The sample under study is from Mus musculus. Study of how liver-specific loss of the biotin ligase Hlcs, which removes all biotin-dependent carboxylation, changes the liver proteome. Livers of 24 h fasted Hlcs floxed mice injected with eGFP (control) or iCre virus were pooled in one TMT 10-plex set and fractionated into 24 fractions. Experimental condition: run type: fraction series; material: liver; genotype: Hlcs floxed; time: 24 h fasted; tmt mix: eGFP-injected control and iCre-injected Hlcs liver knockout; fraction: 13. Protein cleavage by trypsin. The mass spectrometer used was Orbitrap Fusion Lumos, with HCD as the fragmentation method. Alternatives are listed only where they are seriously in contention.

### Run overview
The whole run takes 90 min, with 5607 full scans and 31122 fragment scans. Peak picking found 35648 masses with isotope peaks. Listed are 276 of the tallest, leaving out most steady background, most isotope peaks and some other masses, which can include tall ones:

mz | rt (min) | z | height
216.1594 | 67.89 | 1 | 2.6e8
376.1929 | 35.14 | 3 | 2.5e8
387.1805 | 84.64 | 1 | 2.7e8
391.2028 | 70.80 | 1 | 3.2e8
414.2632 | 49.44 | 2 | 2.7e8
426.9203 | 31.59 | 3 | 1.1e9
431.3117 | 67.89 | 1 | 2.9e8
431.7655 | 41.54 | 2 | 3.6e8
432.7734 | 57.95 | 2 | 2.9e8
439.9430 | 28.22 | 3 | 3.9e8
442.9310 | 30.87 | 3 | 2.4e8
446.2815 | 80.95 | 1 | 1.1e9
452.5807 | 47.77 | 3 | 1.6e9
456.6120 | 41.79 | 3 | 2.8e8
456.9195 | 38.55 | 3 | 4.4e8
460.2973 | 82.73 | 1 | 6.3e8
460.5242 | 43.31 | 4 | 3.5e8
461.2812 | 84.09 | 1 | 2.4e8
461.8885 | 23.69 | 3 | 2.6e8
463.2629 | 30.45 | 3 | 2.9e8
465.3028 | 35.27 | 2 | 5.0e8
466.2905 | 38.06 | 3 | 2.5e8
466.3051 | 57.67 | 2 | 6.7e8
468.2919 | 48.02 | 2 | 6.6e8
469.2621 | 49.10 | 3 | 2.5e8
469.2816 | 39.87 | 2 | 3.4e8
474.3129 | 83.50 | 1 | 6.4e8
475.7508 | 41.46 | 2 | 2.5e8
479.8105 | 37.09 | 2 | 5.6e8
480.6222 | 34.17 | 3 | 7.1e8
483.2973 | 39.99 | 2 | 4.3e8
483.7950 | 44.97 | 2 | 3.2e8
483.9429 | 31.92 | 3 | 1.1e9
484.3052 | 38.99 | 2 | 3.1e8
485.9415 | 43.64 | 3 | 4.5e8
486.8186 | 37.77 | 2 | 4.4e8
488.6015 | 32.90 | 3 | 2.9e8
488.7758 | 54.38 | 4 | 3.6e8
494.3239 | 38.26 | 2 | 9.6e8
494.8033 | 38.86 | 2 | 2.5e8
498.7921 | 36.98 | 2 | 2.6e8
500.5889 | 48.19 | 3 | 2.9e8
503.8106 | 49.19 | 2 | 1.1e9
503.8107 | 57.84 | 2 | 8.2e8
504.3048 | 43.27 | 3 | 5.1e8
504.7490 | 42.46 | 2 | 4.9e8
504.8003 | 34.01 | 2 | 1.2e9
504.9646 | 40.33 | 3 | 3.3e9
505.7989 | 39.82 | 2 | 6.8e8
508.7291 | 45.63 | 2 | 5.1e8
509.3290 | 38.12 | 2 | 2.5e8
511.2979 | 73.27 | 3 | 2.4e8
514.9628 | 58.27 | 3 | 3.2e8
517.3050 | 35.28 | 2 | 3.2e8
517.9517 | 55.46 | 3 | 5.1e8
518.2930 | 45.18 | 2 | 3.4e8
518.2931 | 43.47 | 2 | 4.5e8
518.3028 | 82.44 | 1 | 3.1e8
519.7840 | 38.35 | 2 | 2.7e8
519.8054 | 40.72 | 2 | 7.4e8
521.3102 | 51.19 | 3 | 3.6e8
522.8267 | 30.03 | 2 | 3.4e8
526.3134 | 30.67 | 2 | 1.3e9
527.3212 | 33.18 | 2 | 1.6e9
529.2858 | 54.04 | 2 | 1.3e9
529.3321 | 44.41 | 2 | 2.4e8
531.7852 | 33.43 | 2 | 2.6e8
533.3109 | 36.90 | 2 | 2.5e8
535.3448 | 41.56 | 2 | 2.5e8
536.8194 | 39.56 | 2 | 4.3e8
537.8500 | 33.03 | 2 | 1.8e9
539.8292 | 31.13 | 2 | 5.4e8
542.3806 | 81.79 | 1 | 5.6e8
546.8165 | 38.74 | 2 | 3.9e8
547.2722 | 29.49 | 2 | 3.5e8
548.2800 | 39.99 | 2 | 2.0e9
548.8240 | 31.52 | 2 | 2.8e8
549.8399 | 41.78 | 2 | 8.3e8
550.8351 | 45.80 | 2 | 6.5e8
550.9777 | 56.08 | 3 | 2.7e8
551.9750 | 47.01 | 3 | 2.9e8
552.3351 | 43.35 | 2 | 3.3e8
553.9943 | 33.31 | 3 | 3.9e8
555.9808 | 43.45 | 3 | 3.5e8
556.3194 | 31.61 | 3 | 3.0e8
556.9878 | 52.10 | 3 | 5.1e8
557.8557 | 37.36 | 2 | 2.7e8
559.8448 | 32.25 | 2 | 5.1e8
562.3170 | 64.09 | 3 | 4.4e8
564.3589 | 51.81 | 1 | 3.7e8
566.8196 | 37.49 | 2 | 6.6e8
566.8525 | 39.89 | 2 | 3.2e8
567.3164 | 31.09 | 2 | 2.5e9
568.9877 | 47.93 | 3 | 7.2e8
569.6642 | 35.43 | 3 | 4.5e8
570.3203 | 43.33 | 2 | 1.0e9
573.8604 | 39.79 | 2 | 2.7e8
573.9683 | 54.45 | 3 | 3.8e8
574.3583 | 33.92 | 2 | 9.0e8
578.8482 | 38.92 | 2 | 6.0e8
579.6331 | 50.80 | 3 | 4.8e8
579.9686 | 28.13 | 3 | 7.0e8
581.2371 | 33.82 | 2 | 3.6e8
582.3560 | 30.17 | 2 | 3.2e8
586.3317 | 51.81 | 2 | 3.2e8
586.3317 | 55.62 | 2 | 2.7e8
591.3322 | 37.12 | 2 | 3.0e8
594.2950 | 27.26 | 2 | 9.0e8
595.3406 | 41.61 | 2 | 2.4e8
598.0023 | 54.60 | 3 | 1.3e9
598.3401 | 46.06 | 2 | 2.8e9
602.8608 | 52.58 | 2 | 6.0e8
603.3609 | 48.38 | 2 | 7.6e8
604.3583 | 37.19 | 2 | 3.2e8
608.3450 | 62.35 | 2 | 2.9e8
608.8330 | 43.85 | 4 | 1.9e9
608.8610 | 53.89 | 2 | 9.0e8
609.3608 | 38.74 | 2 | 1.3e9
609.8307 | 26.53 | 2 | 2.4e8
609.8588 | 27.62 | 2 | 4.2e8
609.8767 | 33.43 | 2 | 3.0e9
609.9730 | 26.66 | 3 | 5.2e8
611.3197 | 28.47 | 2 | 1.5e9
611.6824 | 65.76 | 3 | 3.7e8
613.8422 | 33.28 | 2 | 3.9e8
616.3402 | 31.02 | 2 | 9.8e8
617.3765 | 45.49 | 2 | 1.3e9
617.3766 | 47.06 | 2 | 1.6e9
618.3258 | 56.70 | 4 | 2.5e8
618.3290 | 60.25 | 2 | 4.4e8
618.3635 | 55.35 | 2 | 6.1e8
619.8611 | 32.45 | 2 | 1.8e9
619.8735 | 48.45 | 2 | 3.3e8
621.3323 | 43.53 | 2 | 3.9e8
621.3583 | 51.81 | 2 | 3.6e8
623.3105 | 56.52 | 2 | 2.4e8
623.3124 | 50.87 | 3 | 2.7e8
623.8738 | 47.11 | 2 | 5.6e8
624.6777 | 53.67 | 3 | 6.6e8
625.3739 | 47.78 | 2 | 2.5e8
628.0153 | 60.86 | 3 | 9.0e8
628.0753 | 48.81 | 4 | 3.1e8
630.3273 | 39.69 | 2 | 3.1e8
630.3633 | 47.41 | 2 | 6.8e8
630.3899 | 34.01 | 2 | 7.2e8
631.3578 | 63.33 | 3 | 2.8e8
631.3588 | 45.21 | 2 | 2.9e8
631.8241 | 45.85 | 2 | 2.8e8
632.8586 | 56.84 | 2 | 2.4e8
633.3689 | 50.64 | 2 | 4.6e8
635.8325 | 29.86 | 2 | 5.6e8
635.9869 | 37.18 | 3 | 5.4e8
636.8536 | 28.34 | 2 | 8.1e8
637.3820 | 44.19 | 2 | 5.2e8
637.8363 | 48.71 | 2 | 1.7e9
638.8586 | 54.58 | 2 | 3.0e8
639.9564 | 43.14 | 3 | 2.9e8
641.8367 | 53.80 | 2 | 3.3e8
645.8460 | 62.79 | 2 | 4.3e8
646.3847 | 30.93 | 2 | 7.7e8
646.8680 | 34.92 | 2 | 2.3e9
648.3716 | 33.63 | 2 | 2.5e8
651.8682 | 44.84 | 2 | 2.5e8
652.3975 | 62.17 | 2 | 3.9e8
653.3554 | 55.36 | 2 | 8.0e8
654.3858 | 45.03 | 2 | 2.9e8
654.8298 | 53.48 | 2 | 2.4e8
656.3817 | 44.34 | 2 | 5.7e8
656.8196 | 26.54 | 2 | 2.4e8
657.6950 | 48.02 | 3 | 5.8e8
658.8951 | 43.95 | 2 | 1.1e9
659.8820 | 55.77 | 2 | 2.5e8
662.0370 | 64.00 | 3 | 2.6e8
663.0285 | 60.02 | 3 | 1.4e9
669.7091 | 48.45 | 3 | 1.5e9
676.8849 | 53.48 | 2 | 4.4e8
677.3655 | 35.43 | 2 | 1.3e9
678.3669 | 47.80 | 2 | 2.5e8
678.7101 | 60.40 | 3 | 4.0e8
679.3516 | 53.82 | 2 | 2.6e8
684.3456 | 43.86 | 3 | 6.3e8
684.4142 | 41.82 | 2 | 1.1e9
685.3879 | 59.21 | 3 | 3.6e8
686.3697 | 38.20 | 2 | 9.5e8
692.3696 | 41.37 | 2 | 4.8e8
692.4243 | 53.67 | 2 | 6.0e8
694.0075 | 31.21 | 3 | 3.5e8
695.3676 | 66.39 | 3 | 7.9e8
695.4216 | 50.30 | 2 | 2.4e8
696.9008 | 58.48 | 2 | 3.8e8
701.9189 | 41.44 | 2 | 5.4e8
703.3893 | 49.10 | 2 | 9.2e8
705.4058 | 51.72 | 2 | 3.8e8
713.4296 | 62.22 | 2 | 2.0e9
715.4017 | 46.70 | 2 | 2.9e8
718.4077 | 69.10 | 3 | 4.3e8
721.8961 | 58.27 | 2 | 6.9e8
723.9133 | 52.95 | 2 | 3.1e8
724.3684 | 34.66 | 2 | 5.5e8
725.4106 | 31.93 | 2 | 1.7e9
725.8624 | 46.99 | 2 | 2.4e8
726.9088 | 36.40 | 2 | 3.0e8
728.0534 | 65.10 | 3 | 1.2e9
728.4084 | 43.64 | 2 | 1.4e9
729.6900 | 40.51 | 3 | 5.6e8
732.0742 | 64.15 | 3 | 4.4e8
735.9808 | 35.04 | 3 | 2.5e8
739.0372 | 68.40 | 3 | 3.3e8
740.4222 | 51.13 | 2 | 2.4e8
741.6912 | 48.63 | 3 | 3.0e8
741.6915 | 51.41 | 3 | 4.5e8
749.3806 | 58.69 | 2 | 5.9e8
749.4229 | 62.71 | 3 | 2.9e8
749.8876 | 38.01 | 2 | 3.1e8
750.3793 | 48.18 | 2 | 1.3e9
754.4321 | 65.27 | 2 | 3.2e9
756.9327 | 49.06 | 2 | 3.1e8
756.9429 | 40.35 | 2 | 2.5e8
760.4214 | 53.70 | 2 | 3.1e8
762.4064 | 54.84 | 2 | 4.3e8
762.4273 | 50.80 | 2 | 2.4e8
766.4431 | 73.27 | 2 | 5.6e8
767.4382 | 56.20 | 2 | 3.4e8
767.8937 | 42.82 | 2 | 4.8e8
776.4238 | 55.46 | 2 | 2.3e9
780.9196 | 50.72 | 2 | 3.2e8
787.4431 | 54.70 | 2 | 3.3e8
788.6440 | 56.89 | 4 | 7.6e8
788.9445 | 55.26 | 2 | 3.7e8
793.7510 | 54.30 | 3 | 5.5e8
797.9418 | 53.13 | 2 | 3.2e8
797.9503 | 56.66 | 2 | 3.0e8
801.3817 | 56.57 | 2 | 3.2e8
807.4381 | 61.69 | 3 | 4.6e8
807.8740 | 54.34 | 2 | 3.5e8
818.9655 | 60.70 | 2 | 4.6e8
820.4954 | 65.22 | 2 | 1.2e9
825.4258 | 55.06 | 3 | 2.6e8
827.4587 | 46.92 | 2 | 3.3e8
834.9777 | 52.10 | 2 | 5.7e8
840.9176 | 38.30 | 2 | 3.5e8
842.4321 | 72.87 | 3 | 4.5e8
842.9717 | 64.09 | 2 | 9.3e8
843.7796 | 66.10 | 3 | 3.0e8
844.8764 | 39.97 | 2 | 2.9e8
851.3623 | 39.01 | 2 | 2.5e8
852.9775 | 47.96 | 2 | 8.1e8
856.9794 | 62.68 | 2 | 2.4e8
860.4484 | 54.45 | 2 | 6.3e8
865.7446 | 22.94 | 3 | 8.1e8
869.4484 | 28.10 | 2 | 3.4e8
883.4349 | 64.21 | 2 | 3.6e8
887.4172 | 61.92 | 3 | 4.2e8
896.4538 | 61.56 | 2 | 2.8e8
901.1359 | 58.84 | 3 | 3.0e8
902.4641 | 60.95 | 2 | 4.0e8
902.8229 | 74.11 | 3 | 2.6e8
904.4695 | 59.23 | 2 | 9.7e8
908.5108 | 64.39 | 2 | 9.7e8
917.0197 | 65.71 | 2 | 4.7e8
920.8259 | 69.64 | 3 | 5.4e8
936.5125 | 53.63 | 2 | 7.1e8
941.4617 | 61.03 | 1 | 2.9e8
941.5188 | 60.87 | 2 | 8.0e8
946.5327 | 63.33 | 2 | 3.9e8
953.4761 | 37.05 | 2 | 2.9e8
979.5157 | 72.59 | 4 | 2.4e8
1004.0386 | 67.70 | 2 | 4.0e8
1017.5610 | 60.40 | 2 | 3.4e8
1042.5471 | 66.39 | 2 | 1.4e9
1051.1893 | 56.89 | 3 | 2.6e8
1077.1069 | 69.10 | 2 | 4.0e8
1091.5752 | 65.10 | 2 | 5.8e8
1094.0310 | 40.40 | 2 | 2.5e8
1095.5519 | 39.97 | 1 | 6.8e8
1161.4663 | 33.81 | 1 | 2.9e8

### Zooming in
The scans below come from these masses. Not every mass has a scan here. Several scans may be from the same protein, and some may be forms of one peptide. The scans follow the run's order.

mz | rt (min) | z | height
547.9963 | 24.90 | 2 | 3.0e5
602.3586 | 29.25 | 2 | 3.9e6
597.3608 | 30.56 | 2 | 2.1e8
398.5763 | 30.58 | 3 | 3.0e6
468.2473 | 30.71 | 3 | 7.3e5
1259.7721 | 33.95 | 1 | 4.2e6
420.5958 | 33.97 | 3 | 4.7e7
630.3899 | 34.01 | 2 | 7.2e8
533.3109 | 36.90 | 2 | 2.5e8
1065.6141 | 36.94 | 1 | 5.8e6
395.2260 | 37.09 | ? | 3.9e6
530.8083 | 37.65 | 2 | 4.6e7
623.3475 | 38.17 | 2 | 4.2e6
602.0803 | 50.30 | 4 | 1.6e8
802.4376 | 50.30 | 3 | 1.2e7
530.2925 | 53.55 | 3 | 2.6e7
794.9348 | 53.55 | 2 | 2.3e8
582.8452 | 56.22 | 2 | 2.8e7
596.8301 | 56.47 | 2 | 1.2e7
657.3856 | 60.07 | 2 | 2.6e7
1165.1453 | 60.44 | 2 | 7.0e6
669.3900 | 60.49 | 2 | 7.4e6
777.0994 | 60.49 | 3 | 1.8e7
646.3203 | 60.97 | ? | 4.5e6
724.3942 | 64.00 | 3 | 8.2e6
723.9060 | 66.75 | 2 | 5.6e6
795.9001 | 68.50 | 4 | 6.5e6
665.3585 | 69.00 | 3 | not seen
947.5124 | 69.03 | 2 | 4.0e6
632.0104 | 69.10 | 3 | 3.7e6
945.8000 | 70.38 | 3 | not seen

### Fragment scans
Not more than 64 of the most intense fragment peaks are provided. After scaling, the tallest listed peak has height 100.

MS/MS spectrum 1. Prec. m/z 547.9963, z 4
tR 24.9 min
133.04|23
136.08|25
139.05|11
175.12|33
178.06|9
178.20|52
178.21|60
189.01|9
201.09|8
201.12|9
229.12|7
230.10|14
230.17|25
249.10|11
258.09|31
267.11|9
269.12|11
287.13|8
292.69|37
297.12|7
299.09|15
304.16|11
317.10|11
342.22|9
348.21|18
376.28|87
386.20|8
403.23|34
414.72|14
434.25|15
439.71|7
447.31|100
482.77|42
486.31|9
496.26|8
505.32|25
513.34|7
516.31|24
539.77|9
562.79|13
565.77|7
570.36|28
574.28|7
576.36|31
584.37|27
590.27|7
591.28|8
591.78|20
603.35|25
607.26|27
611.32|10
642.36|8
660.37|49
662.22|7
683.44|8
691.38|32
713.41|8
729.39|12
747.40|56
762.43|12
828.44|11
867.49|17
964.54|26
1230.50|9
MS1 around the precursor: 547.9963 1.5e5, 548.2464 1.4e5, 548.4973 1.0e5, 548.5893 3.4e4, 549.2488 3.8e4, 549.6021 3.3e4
What each peak is: no ion series assigned
ID: no confident match

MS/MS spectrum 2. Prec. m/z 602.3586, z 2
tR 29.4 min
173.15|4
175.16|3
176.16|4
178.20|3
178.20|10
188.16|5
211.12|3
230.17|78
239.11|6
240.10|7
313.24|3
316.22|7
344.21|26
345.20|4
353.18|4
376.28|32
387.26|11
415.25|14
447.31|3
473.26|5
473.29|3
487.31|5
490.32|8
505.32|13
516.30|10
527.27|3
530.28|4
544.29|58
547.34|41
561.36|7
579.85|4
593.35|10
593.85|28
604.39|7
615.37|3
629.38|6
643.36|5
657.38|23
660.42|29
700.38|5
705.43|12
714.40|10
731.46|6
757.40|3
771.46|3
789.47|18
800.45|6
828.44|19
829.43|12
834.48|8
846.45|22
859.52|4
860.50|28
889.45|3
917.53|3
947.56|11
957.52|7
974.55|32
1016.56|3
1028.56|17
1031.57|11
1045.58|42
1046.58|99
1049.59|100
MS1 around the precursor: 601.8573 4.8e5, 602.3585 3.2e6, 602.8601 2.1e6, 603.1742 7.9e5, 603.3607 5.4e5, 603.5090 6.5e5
What each peak is:
376.28	y1
561.36	y3
731.46	y5
860.50	y6
917.53	y7
344.21	b2
473.26	b3
530.28	b4
643.36	b5
700.38	b6
828.44	b7
487.31	y2-NH3
316.22	a2
615.37	a5
800.45	a7
593.35	p-H2O²⁺
593.85	p-NH3²⁺
230.17	whole tag
ID: [TMT6plex]-GGEGLGQK[TMT6plex] (good, 95%)
Probably co-isolated: [TMT6plex]-NAEIGNK[TMT6plex] (2+), giving b2 415.25, y2 490.32, b3 544.29, y3 547.34, b4 657.38, y4 660.42, b5 714.40, y5 789.47

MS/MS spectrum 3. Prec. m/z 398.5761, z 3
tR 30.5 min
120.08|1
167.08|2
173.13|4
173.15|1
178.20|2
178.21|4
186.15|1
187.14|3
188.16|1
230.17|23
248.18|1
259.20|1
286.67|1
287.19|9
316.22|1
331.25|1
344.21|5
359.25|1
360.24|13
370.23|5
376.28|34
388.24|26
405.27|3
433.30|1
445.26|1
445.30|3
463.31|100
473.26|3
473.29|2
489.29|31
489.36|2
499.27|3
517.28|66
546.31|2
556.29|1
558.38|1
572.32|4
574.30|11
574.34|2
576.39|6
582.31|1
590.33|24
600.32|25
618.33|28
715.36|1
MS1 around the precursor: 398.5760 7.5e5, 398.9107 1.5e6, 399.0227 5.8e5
What each peak is:
376.28	y1
463.31	y2
576.39	y3
287.19	b1
388.24	b2
517.28	b3
618.33	b4
359.25	y1-NH3
445.30	y2-H2O
558.38	y3-H2O
445.26	y6-H2O²⁺
370.23	b2-H2O
499.27	b3-H2O
600.32	b4-H2O
259.20	a1
360.24	a2
489.29	a3
590.33	a4
230.17	whole tag
ID: [TMT6plex]-GTETISK[TMT6plex] (firm, 98%)

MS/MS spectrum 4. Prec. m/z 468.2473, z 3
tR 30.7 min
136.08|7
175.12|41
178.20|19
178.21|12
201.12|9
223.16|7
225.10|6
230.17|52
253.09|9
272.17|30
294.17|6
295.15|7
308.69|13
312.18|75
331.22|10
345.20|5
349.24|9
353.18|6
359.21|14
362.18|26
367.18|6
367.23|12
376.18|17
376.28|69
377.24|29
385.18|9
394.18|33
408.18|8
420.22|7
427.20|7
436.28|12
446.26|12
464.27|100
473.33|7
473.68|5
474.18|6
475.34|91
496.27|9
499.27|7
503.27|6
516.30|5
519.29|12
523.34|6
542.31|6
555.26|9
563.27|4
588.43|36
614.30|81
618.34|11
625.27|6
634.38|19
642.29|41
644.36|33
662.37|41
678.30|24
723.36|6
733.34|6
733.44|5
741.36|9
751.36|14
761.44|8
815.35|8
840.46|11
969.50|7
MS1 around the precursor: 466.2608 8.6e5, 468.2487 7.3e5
What each peak is:
175.12	y1
312.18	y2
427.20	y3
555.26	y4
642.29	y5
741.36	y6
377.24	b1
464.27	b2
662.37	b4
761.44	b5
294.17	y2-H2O
295.15	y2-NH3
625.27	y5-NH3
723.36	y6-H2O
446.26	b2-H2O
644.36	b4-H2O
349.24	a1
436.28	a2
634.38	a4
733.44	a5
230.17	whole tag
ID: [TMT6plex]-FSPTVSQDHR (firm, 99%)

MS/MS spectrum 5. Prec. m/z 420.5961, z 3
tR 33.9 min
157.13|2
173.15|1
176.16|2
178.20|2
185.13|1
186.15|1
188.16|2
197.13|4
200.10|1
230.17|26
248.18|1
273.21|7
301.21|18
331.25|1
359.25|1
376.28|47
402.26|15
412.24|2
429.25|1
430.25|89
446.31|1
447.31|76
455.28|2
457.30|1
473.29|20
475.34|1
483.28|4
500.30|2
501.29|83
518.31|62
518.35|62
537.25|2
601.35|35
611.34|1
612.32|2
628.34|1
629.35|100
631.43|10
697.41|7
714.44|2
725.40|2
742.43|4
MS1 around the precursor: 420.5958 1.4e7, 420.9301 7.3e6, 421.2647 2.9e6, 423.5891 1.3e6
What each peak is:
376.28	y1
447.31	y2
518.35	y3
631.43	y4
301.21	b1
430.25	b2
501.29	b3
629.35	b4
742.43	b5
359.25	y1-NH3
412.24	b2-H2O
483.28	b3-H2O
611.34	b4-H2O
612.32	b4-NH3
725.40	b5-NH3
273.21	a1
402.26	a2
473.29	a3
601.35	a4
714.44	a5
157.13	int. IA-CO
185.13	int. IA
200.10	int. AQ
230.17	whole tag
ID: [TMT6plex]-AEAQIAAK[TMT6plex] (firm, 99%)

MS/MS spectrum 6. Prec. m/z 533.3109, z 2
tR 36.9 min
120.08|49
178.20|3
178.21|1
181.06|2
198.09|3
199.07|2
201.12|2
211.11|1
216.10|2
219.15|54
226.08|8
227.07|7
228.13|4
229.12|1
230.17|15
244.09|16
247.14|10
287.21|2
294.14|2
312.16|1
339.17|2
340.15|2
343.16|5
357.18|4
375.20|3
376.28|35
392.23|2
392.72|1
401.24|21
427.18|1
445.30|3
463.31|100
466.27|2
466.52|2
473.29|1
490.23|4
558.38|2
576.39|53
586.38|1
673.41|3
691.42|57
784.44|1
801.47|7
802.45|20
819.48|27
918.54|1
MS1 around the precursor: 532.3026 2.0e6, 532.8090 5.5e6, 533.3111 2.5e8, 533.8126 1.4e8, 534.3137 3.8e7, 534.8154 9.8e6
What each peak is:
376.28	y1
463.31	y2
576.39	y3
691.42	y4
819.48	y5
918.54	y6
247.14	b2
375.20	b3
490.23	b4
445.30	y2-H2O
558.38	y3-H2O
673.41	y4-H2O
801.47	y5-H2O
802.45	y5-NH3
401.24	y5-H2O²⁺
219.15	a2
201.12	int. LS
216.10	int. QD-CO
228.13	int. VQ
229.12	int. DL
244.09	int. QD
343.16	int. VQD
357.18	int. QDL
120.08	F immonium
230.17	whole tag
ID: FVQDLSK[TMT6plex] (firm, 99%)

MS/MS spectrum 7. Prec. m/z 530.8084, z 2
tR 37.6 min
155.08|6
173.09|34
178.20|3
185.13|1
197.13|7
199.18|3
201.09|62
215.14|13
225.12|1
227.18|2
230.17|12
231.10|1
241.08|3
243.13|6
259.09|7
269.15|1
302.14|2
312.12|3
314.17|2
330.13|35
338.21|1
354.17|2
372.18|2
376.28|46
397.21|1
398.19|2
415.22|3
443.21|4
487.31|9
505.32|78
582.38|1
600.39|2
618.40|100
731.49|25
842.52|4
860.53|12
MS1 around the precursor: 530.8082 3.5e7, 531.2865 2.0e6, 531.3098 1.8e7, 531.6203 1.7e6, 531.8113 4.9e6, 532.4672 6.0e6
What each peak is:
376.28	y1
505.32	y2
618.40	y3
731.49	y4
860.53	y5
201.09	b2
330.13	b3
443.21	b4
487.31	y2-H2O
600.39	y3-H2O
842.52	y5-H2O
312.12	b3-H2O
173.09	a2
302.14	a3
415.22	a4
199.18	int. IL-CO
215.14	int. EI-CO
225.12	int. EI-H2O
227.18	int. IL
231.10	int. EE-CO
241.08	int. EE-H2O
243.13	int. EI
259.09	int. EE
354.17	int. EEI-H2O
372.18	int. EEI
230.17	whole tag
ID: AEEILEK[TMT6plex] (firm, 99%)

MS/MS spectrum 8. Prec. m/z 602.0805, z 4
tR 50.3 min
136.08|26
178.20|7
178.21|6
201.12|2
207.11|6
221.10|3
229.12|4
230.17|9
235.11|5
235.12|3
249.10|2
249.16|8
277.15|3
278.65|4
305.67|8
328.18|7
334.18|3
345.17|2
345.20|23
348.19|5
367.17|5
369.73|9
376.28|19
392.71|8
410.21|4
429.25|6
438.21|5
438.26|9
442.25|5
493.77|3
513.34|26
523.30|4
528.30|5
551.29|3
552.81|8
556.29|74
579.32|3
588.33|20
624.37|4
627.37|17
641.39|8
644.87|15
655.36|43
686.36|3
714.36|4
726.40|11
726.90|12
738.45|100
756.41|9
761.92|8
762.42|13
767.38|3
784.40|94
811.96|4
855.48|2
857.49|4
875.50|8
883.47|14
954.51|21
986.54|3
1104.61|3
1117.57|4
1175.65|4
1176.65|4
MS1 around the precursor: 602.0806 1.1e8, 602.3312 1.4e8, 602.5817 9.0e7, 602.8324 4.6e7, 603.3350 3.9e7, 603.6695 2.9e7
What each peak is:
376.28	y1
513.34	y2
641.39	y3
738.45	y4
369.73	y4²⁺
875.50	y5
438.26	y5²⁺
1104.61	y7
552.81	y7²⁺
1175.65	y8
588.33	y8²⁺
644.87	y9²⁺
726.40	y10²⁺
761.92	y11²⁺
345.20	b1
442.25	b2
556.29	b3
655.36	b4
784.40	b5
883.47	b6
954.51	b7
1117.57	b8
624.37	y3-NH3
986.54	y6-NH3
493.77	y6-NH3²⁺
579.32	y8-H2O²⁺
767.38	b5-NH3
528.30	a3
627.37	a4
756.41	a5
855.48	a6
201.12	int. VE-CO
207.11	int. AY-CO
229.12	int. VE
235.11	int. AY
235.12	int. HP
249.16	int. YI-CO
277.15	int. YI
328.18	int. VEV
334.18	int. VAY
348.19	int. AYI
367.17	int. TQH
438.21	int. ATQH
136.08	Y immonium
230.17	whole tag
726.90	y10²⁺+i
762.42	y11²⁺+i
1176.65	y8+i
ID: [TMT6plex]-DPNVEVAYIATQHPQHK[TMT6plex] (firm, 99%)

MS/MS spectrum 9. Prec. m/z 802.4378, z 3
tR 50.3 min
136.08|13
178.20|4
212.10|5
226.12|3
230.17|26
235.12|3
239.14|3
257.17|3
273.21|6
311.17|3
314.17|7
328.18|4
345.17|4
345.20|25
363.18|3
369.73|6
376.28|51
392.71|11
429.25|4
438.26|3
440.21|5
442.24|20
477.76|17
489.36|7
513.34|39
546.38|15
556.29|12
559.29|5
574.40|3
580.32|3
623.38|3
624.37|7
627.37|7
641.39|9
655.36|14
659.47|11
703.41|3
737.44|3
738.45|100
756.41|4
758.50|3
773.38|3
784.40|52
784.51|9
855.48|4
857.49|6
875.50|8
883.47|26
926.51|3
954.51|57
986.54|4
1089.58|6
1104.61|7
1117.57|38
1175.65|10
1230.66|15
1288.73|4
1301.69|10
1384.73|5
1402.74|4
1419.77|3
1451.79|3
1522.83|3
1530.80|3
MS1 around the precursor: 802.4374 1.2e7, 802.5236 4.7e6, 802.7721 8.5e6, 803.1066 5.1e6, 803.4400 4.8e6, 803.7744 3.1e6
Same neutral mass as scan 8, in a different charge state and at about the same time. The peaks in common include scan 8's y2, y3, y4, y4²⁺, y5, y5²⁺, y7 and y8.
What each peak is:
376.28	y1
513.34	y2
257.17	y2²⁺
641.39	y3
738.45	y4
369.73	y4²⁺
875.50	y5
438.26	y5²⁺
1104.61	y7
1175.65	y8
1288.73	y9
1451.79	y10
1522.83	y11
345.20	b1
556.29	b3
655.36	b4
784.40	b5
883.47	b6
954.51	b7
1117.57	b8
1230.66	b9
1301.69	b10
1402.74	b11
1530.80	b12
623.38	y3-H2O
624.37	y3-NH3
986.54	y6-NH3
1384.73	b11-H2O
627.37	a4
756.41	a5
855.48	a6
926.51	a7
1089.58	a8
212.10	int. PN
226.12	int. PQ
235.12	int. HP
311.17	int. PNV
328.18	int. VEV
363.18	int. QHP
440.21	int. PNVE
136.08	Y immonium
230.17	whole tag
ID: [TMT6plex]-DPNVEVAYIATQHPQHK[TMT6plex] (firm, 99%)

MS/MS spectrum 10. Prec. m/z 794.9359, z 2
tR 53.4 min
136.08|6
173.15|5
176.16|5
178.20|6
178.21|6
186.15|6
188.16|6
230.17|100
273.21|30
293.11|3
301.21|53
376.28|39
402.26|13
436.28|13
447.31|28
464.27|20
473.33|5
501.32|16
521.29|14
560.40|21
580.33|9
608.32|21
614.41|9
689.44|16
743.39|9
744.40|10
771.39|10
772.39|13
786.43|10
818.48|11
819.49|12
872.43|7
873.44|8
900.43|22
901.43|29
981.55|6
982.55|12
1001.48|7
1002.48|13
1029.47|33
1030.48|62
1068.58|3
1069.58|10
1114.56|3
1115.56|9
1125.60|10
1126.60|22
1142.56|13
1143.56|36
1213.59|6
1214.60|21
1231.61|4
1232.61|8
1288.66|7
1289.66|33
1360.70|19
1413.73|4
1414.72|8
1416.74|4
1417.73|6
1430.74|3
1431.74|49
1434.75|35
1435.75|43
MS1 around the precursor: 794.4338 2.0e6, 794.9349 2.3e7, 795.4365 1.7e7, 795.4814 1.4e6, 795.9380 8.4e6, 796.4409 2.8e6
What each peak is:
376.28	y1
447.31	y2
560.40	y3
689.44	y4
818.48	y5
981.55	y6
1068.58	y7
1125.60	y8
1288.66	y9
301.21	b1
464.27	b2
521.29	b3
608.32	b4
771.39	b5
900.43	b6
1029.47	b7
1142.56	b8
1213.59	b9
273.21	a1
436.28	a2
580.33	a4
743.39	a5
872.43	a6
1001.48	a7
1114.56	a8
136.08	Y immonium
230.17	whole tag
819.49	y5+i
ID: [TMT6plex]-AYGSYEELAK[TMT6plex] (firm, 99%)

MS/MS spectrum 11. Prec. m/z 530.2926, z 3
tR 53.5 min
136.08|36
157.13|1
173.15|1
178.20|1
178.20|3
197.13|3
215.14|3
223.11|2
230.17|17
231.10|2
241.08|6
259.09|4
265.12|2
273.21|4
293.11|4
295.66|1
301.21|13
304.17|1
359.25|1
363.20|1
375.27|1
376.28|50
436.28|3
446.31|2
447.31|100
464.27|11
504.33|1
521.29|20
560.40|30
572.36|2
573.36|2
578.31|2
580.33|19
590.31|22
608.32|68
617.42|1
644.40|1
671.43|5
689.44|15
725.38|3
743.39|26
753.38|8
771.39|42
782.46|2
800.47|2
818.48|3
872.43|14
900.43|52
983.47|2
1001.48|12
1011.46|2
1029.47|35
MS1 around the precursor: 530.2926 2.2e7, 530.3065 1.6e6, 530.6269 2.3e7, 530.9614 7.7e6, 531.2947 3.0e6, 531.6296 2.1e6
The same neutral mass as scan 10, at another charge and at about the same time. Recurring here: scan 10's b5, b6, b7, y1, y2, y3, y4 and y5.
What each peak is:
376.28	y1
447.31	y2
560.40	y3
689.44	y4
818.48	y5
301.21	b1
464.27	b2
521.29	b3
608.32	b4
771.39	b5
900.43	b6
1029.47	b7
359.25	y1-NH3
671.43	y4-H2O
800.47	y5-H2O
590.31	b4-H2O
753.38	b5-H2O
1011.46	b7-H2O
273.21	a1
436.28	a2
580.33	a4
743.39	a5
872.43	a6
1001.48	a7
231.10	int. EE-CO
241.08	int. EE-H2O
259.09	int. EE
265.12	int. YE-CO
293.11	int. YE
136.08	Y immonium
230.17	whole tag
ID: [TMT6plex]-AYGSYEELAK[TMT6plex] (firm, 99%)

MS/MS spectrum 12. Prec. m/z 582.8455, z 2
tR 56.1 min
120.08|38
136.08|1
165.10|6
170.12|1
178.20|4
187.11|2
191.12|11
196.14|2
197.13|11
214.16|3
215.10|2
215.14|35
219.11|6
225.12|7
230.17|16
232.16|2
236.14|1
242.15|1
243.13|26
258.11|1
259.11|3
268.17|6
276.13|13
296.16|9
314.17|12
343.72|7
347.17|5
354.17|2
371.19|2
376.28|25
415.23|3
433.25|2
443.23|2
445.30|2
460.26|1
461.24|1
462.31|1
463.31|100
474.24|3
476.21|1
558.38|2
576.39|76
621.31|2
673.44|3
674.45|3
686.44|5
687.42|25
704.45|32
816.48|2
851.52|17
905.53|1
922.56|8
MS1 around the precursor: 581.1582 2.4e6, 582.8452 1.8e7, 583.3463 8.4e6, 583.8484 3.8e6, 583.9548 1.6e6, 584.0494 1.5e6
What each peak is:
376.28	y1
463.31	y2
576.39	y3
704.45	y4
851.52	y5
922.56	y6
243.13	b2
314.17	b3
461.24	b4
445.30	y2-H2O
558.38	y3-H2O
686.44	y4-H2O
687.42	y4-NH3
343.72	y4-H2O²⁺
905.53	y6-NH3
225.12	b2-H2O
296.16	b3-H2O
443.23	b4-H2O
215.14	a2
433.25	a4
191.12	int. AF-CO
214.16	int. QI-CO
219.11	int. AF
242.15	int. QI
276.13	int. FQ
347.17	int. AFQ
460.26	int. LAFQ
120.08	F immonium
230.17	whole tag
ID: ELAFQISK[TMT6plex] (tentative, 50%) / ELAFQLSK[TMT6plex] (tentative, 50%)
I/L variants: identical fragment masses.

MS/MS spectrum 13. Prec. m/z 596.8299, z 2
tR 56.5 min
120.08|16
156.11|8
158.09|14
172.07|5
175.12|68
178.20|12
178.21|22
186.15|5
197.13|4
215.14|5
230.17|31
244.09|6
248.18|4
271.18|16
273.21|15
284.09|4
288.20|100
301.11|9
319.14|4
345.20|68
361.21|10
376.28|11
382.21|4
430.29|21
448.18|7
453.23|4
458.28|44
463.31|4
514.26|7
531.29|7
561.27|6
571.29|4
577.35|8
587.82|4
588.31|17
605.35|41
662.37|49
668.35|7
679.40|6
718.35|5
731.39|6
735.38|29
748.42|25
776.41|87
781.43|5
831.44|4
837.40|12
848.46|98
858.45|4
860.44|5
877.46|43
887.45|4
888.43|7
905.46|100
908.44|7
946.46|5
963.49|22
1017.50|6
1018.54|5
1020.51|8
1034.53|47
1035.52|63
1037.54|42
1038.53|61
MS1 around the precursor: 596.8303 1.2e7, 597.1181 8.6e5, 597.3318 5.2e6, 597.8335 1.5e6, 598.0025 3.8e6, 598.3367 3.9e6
What each peak is:
175.12	y1
288.20	y2
531.29	y4
588.31	y5
735.38	y6
848.46	y7
345.20	b1
458.28	b2
605.35	b3
662.37	b4
776.41	b5
905.46	b6
1018.54	b7
158.09	y1-NH3
271.18	y2-NH3
514.26	y4-NH3
571.29	y5-NH3
718.35	y6-NH3
831.44	y7-NH3
887.45	b6-H2O
888.43	b6-NH3
430.29	a2
577.35	a3
748.42	a5
877.46	a6
587.82	p-H2O²⁺
172.07	int. GN
244.09	int. NE
301.11	int. GNE
319.14	int. FGN
448.18	int. FGNE
120.08	F immonium
230.17	whole tag
ID: [TMT6plex]-DIFGNEIR (firm, 99%)

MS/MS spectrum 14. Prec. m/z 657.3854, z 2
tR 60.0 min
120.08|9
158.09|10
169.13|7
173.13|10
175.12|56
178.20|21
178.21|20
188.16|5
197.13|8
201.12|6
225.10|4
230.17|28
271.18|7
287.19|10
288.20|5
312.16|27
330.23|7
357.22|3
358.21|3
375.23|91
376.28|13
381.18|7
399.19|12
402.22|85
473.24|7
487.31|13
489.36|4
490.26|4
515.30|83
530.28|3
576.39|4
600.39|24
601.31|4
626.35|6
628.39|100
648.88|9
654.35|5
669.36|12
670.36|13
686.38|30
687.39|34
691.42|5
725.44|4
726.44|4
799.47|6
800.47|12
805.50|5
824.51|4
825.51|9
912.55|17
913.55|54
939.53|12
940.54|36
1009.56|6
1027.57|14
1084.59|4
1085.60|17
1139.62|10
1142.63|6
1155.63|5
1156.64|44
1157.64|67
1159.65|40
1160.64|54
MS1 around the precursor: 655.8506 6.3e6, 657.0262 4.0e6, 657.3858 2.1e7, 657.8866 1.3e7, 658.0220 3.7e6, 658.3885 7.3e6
What each peak is:
175.12	y1
288.20	y2
375.23	y3
490.26	y4
686.38	y6
799.47	y7
912.55	y8
1027.57	y9
287.19	b1
402.22	b2
515.30	b3
628.39	b4
725.44	b5
824.51	b6
939.53	b7
158.09	y1-NH3
271.18	y2-NH3
357.22	y3-H2O
358.21	y3-NH3
473.24	y4-NH3
669.36	y6-NH3
487.31	a3
600.39	a4
169.13	int. PV-CO
173.13	int. SL-CO
197.13	int. PV
201.12	int. SL
312.16	int. PVD
399.19	int. PVDS
230.17	whole tag
ID: [TMT6plex]-GDLIPVDSLR (firm, 99%)

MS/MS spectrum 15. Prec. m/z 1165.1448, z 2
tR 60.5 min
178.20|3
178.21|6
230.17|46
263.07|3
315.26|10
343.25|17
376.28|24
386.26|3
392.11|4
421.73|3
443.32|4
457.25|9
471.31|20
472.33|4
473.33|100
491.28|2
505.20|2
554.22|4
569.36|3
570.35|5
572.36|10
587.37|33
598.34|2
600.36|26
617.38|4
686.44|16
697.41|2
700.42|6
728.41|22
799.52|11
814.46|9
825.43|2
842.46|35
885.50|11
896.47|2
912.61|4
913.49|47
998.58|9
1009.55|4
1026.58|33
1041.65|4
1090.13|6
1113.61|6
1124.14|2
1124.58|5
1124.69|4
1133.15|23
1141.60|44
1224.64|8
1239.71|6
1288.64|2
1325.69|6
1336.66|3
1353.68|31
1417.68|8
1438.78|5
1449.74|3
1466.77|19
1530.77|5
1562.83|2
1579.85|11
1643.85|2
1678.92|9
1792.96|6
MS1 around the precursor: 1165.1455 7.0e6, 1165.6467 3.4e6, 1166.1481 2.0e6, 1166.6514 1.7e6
What each peak is:
376.28	y1
473.33	y2
587.37	y3
686.44	y4
799.52	y5
912.61	y6
1041.65	y7
343.25	b1
471.31	b2
600.36	b3
728.41	b4
842.46	b5
913.49	b6
1026.58	b7
1141.60	b8
1288.64	b9
1417.68	b10
1530.77	b11
1643.85	b12
569.36	y3-H2O
570.35	y3-NH3
1124.69	y8-CH4SO
1239.71	y9-CH4SO
825.43	b5-NH3
896.47	b6-NH3
1009.55	b7-NH3
1124.58	b8-NH3
1224.64	b9-CH4SO
1353.68	b10-CH4SO
1466.77	b11-CH4SO
1579.85	b12-CH4SO
1678.92	b13-CH4SO
1792.96	b14-CH4SO
315.26	a1
443.32	a2
572.36	a3
700.42	a4
814.46	a5
885.50	a6
998.58	a7
1113.61	a8
1133.15	p-CH4SO²⁺
263.07	int. DM[Oxidation]
392.11	int. DM[Oxidation]E
505.20	int. IDM[Oxidation]E
230.17	whole tag
ID: [TMT6plex]-LQEQNAIDM[Oxidation]EIIVNPK[TMT6plex] (firm, 99%)

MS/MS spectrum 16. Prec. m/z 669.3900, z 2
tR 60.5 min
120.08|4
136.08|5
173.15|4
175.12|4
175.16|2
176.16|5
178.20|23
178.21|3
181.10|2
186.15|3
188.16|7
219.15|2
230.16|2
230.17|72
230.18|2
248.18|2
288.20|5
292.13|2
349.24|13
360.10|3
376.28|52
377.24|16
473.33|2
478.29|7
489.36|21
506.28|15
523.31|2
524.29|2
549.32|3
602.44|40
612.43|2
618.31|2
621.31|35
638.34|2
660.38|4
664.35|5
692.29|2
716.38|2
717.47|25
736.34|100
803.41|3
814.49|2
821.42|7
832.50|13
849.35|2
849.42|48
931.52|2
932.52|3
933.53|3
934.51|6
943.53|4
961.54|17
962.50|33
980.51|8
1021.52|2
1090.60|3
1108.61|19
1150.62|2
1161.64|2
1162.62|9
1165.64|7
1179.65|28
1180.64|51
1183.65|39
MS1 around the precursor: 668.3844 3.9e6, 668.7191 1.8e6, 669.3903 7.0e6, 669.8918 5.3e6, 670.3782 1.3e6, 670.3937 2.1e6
What each peak is:
376.28	y1
489.36	y2
602.44	y3
717.47	y4
832.50	y5
961.54	y6
377.24	b1
506.28	b2
621.31	b3
736.34	b4
849.42	b5
962.50	b6
814.49	y5-H2O
943.53	y6-H2O
349.24	a1
478.29	a2
821.42	a5
934.51	a6
660.38	p-H2O²⁺
360.10	int. EDD
120.08	F immonium
230.17	whole tag
ID: [TMT6plex]-FEDDLIK[TMT6plex] (firm, 99%)

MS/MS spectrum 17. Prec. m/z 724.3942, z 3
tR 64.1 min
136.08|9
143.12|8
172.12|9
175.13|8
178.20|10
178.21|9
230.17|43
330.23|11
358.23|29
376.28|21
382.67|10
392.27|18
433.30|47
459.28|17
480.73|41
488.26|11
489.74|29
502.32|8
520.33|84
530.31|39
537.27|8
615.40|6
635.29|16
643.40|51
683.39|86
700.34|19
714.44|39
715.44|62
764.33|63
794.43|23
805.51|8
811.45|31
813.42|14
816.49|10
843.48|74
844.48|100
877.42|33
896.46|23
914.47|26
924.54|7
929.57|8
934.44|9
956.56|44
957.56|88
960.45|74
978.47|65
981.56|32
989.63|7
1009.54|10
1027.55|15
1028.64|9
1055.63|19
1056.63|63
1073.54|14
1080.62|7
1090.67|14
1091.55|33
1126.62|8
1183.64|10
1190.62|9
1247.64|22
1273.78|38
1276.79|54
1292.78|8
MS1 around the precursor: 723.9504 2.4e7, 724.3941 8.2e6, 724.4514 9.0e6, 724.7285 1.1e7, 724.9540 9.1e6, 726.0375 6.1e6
What each peak is:
376.28	y1
433.30	y2
520.33	y3
683.39	y4
811.45	y5
924.54	y6
981.56	y7
1080.62	y8
488.26	b2
635.29	b3
764.33	b4
877.42	b5
978.47	b6
1091.55	b7
1190.62	b8
1247.64	b9
502.32	y3-H2O
794.43	y5-NH3
700.34	b4-CH4SO
813.42	b5-CH4SO
914.47	b6-CH4SO
960.45	b6-H2O
1027.55	b7-CH4SO
1073.54	b7-H2O
1126.62	b8-CH4SO
1183.64	b9-CH4SO
136.08	Y immonium
230.17	whole tag
ID: [TMT6plex]-EEM[Oxidation]ELTLVGLQYSGK[TMT6plex] (firm, 99%)

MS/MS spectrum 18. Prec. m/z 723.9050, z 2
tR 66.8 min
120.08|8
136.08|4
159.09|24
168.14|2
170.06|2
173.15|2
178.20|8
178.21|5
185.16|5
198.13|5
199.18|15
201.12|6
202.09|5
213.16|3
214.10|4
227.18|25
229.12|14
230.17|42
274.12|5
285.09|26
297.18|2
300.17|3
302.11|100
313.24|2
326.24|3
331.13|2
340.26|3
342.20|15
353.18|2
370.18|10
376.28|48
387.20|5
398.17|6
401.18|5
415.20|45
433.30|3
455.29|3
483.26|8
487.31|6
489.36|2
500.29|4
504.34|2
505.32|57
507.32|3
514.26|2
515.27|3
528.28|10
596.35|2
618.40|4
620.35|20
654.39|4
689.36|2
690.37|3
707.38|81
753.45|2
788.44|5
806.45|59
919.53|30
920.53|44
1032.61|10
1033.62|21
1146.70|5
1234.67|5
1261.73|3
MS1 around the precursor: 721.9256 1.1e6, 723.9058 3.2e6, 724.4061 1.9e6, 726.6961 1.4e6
What each peak is:
376.28	y1
505.32	y2
620.35	y3
707.38	y4
806.45	y5
919.53	y6
1032.61	y7
302.11	b2
415.20	b3
528.28	b4
487.31	y2-H2O
689.36	y4-H2O
788.44	y5-H2O
274.12	a2
387.20	a3
500.29	a4
185.16	int. LV-CO
199.18	int. IL-CO
201.12	int. DI-CO
213.16	int. LV
227.18	int. IL
229.12	int. DI
326.24	int. LLV
340.26	int. ILL
342.20	int. DIL
455.29	int. DILL
159.09	W immonium
230.17	whole tag
ID: WDILLVSDEK[TMT6plex] (firm, 99%)

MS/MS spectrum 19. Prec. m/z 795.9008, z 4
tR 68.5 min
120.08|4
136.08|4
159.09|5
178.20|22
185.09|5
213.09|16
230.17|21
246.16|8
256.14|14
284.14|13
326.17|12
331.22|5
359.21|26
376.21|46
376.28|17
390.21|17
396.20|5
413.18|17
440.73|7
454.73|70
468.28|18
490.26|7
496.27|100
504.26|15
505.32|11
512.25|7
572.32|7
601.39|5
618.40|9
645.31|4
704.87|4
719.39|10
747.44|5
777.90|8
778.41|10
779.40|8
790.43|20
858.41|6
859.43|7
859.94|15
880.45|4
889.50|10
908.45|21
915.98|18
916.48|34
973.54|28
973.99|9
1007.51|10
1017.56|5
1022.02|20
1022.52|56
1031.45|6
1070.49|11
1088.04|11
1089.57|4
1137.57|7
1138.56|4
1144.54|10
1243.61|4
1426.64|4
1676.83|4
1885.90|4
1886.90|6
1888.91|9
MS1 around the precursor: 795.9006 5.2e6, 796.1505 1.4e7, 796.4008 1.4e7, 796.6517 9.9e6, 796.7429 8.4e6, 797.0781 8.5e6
What each peak is:
376.28	y1
505.32	y2
618.40	y3
747.44	y4
973.54	y6
777.90	y10²⁺
859.43	y11²⁺
915.98	y12²⁺
1022.02	y14²⁺
359.21	b1
496.27	b2
779.40	b4
390.21	b4²⁺
908.45	b5
454.73	b5²⁺
1007.51	b6
504.26	b6²⁺
1138.56	b7
1144.54	b16-NH3²⁺
331.22	a1
468.28	a2
880.45	a5
185.09	int. PD-CO
213.09	int. PD
256.14	int. PW-CO
284.14	int. PW
326.17	int. PDL
413.18	int. PWE
512.25	int. PWEV
120.08	F immonium
136.08	Y immonium
159.09	W immonium
230.17	whole tag
778.41	y10²⁺+i
916.48	y12²⁺+i
ID: [TMT6plex]-EHPWEVMPDLYFYRDPEEIEK[TMT6plex] (firm, 99%)

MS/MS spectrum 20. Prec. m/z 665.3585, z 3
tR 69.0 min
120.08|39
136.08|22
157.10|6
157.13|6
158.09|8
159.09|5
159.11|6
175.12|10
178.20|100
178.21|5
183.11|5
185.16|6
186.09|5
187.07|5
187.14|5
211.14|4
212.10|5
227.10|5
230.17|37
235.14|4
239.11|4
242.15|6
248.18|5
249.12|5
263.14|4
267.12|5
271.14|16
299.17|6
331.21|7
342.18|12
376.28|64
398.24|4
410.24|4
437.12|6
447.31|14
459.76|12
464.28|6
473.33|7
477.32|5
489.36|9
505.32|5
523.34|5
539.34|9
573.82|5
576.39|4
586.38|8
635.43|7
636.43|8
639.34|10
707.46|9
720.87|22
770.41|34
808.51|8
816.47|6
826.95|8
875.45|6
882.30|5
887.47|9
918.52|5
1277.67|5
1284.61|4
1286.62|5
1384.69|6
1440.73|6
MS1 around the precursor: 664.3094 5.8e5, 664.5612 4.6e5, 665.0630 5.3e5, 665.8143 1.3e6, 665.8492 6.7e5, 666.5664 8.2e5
What each peak is:
376.28	y1
505.32	y2
331.21	y3²⁺
918.52	y6
459.76	y6²⁺
573.82	y8²⁺
1277.67	y9
639.34	y9²⁺
1440.73	y10
720.87	y10²⁺
770.41	y11²⁺
826.95	y12²⁺
157.10	b2
271.14	b3
342.18	b4
299.17	int. NAI
398.24	int. VNAI
136.08	Y immonium
230.17	whole tag
ID: GVNAIVYMIDAADREK[TMT6plex] (firm, 99%)

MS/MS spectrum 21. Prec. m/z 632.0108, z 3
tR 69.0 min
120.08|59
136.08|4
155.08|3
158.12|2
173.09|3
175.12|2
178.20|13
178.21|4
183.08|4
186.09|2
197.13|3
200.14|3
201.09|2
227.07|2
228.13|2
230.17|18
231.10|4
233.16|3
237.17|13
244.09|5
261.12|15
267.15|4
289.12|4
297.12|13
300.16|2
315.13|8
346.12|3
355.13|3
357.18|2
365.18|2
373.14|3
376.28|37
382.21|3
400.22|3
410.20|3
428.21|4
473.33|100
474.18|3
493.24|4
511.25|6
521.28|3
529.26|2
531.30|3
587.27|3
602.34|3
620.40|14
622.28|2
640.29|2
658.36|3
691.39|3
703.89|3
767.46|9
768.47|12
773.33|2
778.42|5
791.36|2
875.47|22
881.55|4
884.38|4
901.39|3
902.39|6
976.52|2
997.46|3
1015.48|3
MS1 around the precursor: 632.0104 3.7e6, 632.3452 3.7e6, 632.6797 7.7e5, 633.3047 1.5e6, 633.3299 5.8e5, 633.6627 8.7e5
What each peak is:
376.28	y1
473.33	y2
237.17	y2²⁺
620.40	y3
767.46	y4
201.09	b2
315.13	b3
428.21	b4
529.26	b5
773.33	b7
901.39	b8
183.08	b2-H2O
297.12	b3-H2O
410.20	b4-H2O
511.25	b5-H2O
640.29	b6-H2O
173.09	a2
400.22	a4
186.09	int. AN
200.14	int. NL-CO
228.13	int. NL
231.10	int. TE
244.09	int. DQ
346.12	int. TED
355.13	int. EDQ-H2O
357.18	int. DQI
373.14	int. EDQ
474.18	int. TEDQ
120.08	F immonium
230.17	whole tag
ID: EANLTEDQILFFPK[TMT6plex] (firm, 99%)

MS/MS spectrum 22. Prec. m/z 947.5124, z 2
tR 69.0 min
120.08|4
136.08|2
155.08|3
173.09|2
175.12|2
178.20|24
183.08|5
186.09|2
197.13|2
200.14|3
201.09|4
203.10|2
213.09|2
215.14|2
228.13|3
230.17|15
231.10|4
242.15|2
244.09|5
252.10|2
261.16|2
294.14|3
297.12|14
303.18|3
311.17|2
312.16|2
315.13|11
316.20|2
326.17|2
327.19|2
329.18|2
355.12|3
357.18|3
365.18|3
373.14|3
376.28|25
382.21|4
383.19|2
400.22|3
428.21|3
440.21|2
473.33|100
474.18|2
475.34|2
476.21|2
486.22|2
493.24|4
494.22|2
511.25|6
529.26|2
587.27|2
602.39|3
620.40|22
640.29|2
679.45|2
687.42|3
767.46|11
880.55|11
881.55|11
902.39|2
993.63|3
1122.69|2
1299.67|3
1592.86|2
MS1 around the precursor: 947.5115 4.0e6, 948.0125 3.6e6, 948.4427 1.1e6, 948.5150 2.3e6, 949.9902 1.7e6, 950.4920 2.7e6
Same neutral mass as scan 21, at another charge and at about the same time. Recurring here: that scan's b2, b3, b4, b5, y1, y2, y3 and y4.
What each peak is:
376.28	y1
473.33	y2
620.40	y3
767.46	y4
880.55	y5
993.63	y6
201.09	b2
315.13	b3
428.21	b4
529.26	b5
602.39	y3-H2O
183.08	b2-H2O
297.12	b3-H2O
511.25	b5-H2O
640.29	b6-H2O
173.09	a2
400.22	a4
186.09	int. AN
197.13	int. LT-H2O
200.14	int. NL-CO
203.10	int. TE-CO
213.09	int. TE-H2O
215.14	int. LT
228.13	int. NL
231.10	int. TE
242.15	int. QI
244.09	int. DQ
261.16	int. LF
311.17	int. NLT-H2O
329.18	int. NLT
355.12	int. EDQ-H2O
357.18	int. DQI
373.14	int. EDQ
474.18	int. TEDQ
486.22	int. EDQI
120.08	F immonium
230.17	whole tag
881.55	y5+i
ID: EANLTEDQILFFPK[TMT6plex] (firm, 99%)

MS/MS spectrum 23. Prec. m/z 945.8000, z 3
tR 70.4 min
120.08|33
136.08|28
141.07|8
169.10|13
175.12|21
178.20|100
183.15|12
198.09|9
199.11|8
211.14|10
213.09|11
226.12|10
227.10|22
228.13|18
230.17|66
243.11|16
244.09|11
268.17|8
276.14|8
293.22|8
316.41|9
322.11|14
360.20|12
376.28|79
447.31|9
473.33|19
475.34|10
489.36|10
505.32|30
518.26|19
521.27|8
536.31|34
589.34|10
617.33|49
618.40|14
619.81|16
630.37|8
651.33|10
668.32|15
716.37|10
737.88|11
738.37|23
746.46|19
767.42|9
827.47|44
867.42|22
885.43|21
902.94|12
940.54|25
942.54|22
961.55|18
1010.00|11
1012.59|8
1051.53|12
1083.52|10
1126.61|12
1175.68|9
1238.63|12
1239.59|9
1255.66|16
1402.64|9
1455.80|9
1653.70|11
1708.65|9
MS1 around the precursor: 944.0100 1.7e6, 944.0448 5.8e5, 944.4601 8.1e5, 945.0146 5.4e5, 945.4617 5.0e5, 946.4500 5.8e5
What each peak is:
376.28	y1
536.31	y2
651.33	y3
738.37	y4
885.43	y5
518.26	b2
617.33	b3
827.47	b5
940.54	b6
1126.61	b8
1255.66	b9
867.42	y5-H2O
1239.59	y9-CH4SO
1238.63	b9-NH3
589.34	a3
120.08	F immonium
136.08	Y immonium
230.17	whole tag
ID: [TMT6plex]-QC[Carbamidomethyl]VPILADEIYGDM[Oxidation]VFSDC[Carbamidomethyl]K[TMT6plex] selected as M+1 (firm, 99%)

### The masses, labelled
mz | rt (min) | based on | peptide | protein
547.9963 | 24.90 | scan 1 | unknown | -
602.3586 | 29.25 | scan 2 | [TMT6plex]-GGEGLGQK[TMT6plex] | Rnf213
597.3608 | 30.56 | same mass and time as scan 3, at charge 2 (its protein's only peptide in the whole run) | [TMT6plex]-GTETISK[TMT6plex] | Fkbp3 (rests on one peptide)
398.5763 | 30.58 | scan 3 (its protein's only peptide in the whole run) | [TMT6plex]-GTETISK[TMT6plex] | Fkbp3 (rests on one peptide)
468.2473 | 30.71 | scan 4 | [TMT6plex]-FSPTVSQDHR | Rnf213
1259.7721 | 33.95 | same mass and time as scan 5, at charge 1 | [TMT6plex]-AEAQIAAK[TMT6plex] | Got2
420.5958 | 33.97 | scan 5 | [TMT6plex]-AEAQIAAK[TMT6plex] | Got2
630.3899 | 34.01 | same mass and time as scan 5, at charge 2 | [TMT6plex]-AEAQIAAK[TMT6plex] | Got2
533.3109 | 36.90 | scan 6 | FVQDLSK[TMT6plex] | Ugp2
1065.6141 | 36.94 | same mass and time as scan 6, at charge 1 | FVQDLSK[TMT6plex] | Ugp2
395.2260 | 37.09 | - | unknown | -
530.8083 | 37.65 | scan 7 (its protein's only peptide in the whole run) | AEEILEK[TMT6plex] | Rpl11 (rests on one peptide)
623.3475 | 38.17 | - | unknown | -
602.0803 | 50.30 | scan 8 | [TMT6plex]-DPNVEVAYIATQHPQHK[TMT6plex] | Dhdh
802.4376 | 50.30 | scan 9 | [TMT6plex]-DPNVEVAYIATQHPQHK[TMT6plex] | Dhdh
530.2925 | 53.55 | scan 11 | [TMT6plex]-AYGSYEELAK[TMT6plex] | Dhdh
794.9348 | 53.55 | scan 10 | [TMT6plex]-AYGSYEELAK[TMT6plex] | Dhdh
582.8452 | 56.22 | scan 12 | ELAFQISK[TMT6plex] (I or L uncertain) | Ddx39b (or a close relative)
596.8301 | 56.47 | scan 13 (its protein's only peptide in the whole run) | [TMT6plex]-DIFGNEIR | Tat (rests on one peptide)
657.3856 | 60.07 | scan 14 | [TMT6plex]-GDLIPVDSLR | Gsdmd
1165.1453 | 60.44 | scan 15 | [TMT6plex]-LQEQNAIDM[Oxidation]EIIVNPK[TMT6plex] | Ugp2
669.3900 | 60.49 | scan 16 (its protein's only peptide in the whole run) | [TMT6plex]-FEDDLIK[TMT6plex] | Aadat (rests on one peptide)
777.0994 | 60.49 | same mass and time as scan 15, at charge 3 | [TMT6plex]-LQEQNAIDM[Oxidation]EIIVNPK[TMT6plex] | Ugp2
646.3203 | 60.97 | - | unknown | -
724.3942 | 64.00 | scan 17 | [TMT6plex]-EEM[Oxidation]ELTLVGLQYSGK[TMT6plex] | Arl8b (or a close relative)
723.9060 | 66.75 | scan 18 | WDILLVSDEK[TMT6plex] | Gsdmd
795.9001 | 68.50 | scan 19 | [TMT6plex]-EHPWEVMPDLYFYRDPEEIEK[TMT6plex] | Rpsa
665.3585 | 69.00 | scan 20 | GVNAIVYMIDAADREK[TMT6plex] | Arl8b
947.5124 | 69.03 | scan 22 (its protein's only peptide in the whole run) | EANLTEDQILFFPK[TMT6plex] | C8g (rests on one peptide)
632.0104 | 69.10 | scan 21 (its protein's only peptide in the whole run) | EANLTEDQILFFPK[TMT6plex] | C8g (rests on one peptide)
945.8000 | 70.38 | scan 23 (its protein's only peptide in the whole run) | [TMT6plex]-QC[Carbamidomethyl]VPILADEIYGDM[Oxidation]VFSDC[Carbamidomethyl]K[TMT6plex] selected as M+1 | Tat (rests on one peptide)

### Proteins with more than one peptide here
- Scans 2 and 4: 2 peptides of E3 ubiquitin-protein ligase RNF213 (Rnf213, E9Q555). These scans cover residues 373-380 and 3993-4002 of its 5148 residues.
- Scans 6 and 15: 2 peptides of UTP--glucose-1-phosphate uridylyltransferase (Ugp2, Q91ZJ5). These scans cover residues 4-10 and 342-357 of its 508 residues.
- Scans 8, 9, 10 and 11: 2 peptides of Trans-1,2-dihydrobenzene-1,2-diol dehydrogenase (Dhdh, Q9DBB8). These scans cover residues 54-80 of its 333 residues.
- Scans 13 and 23: 2 peptides of Tyrosine aminotransferase (Tat, Q8QZR1). These scans cover residues 240-259 and 299-306 of its 454 residues.
- Scans 14 and 18: 2 peptides of Gasdermin-D (Gsdmd, Q9D8T2). These scans cover residues 21-30 and 228-237 of its 487 residues.
- Scans 17 and 20: 2 peptides of ADP-ribosylation factor-like protein 8B (Arl8b, Q9CQW2). These scans cover residues 19-33 and 88-103 of its 186 residues. 1 of the peptides could also come from a close relative.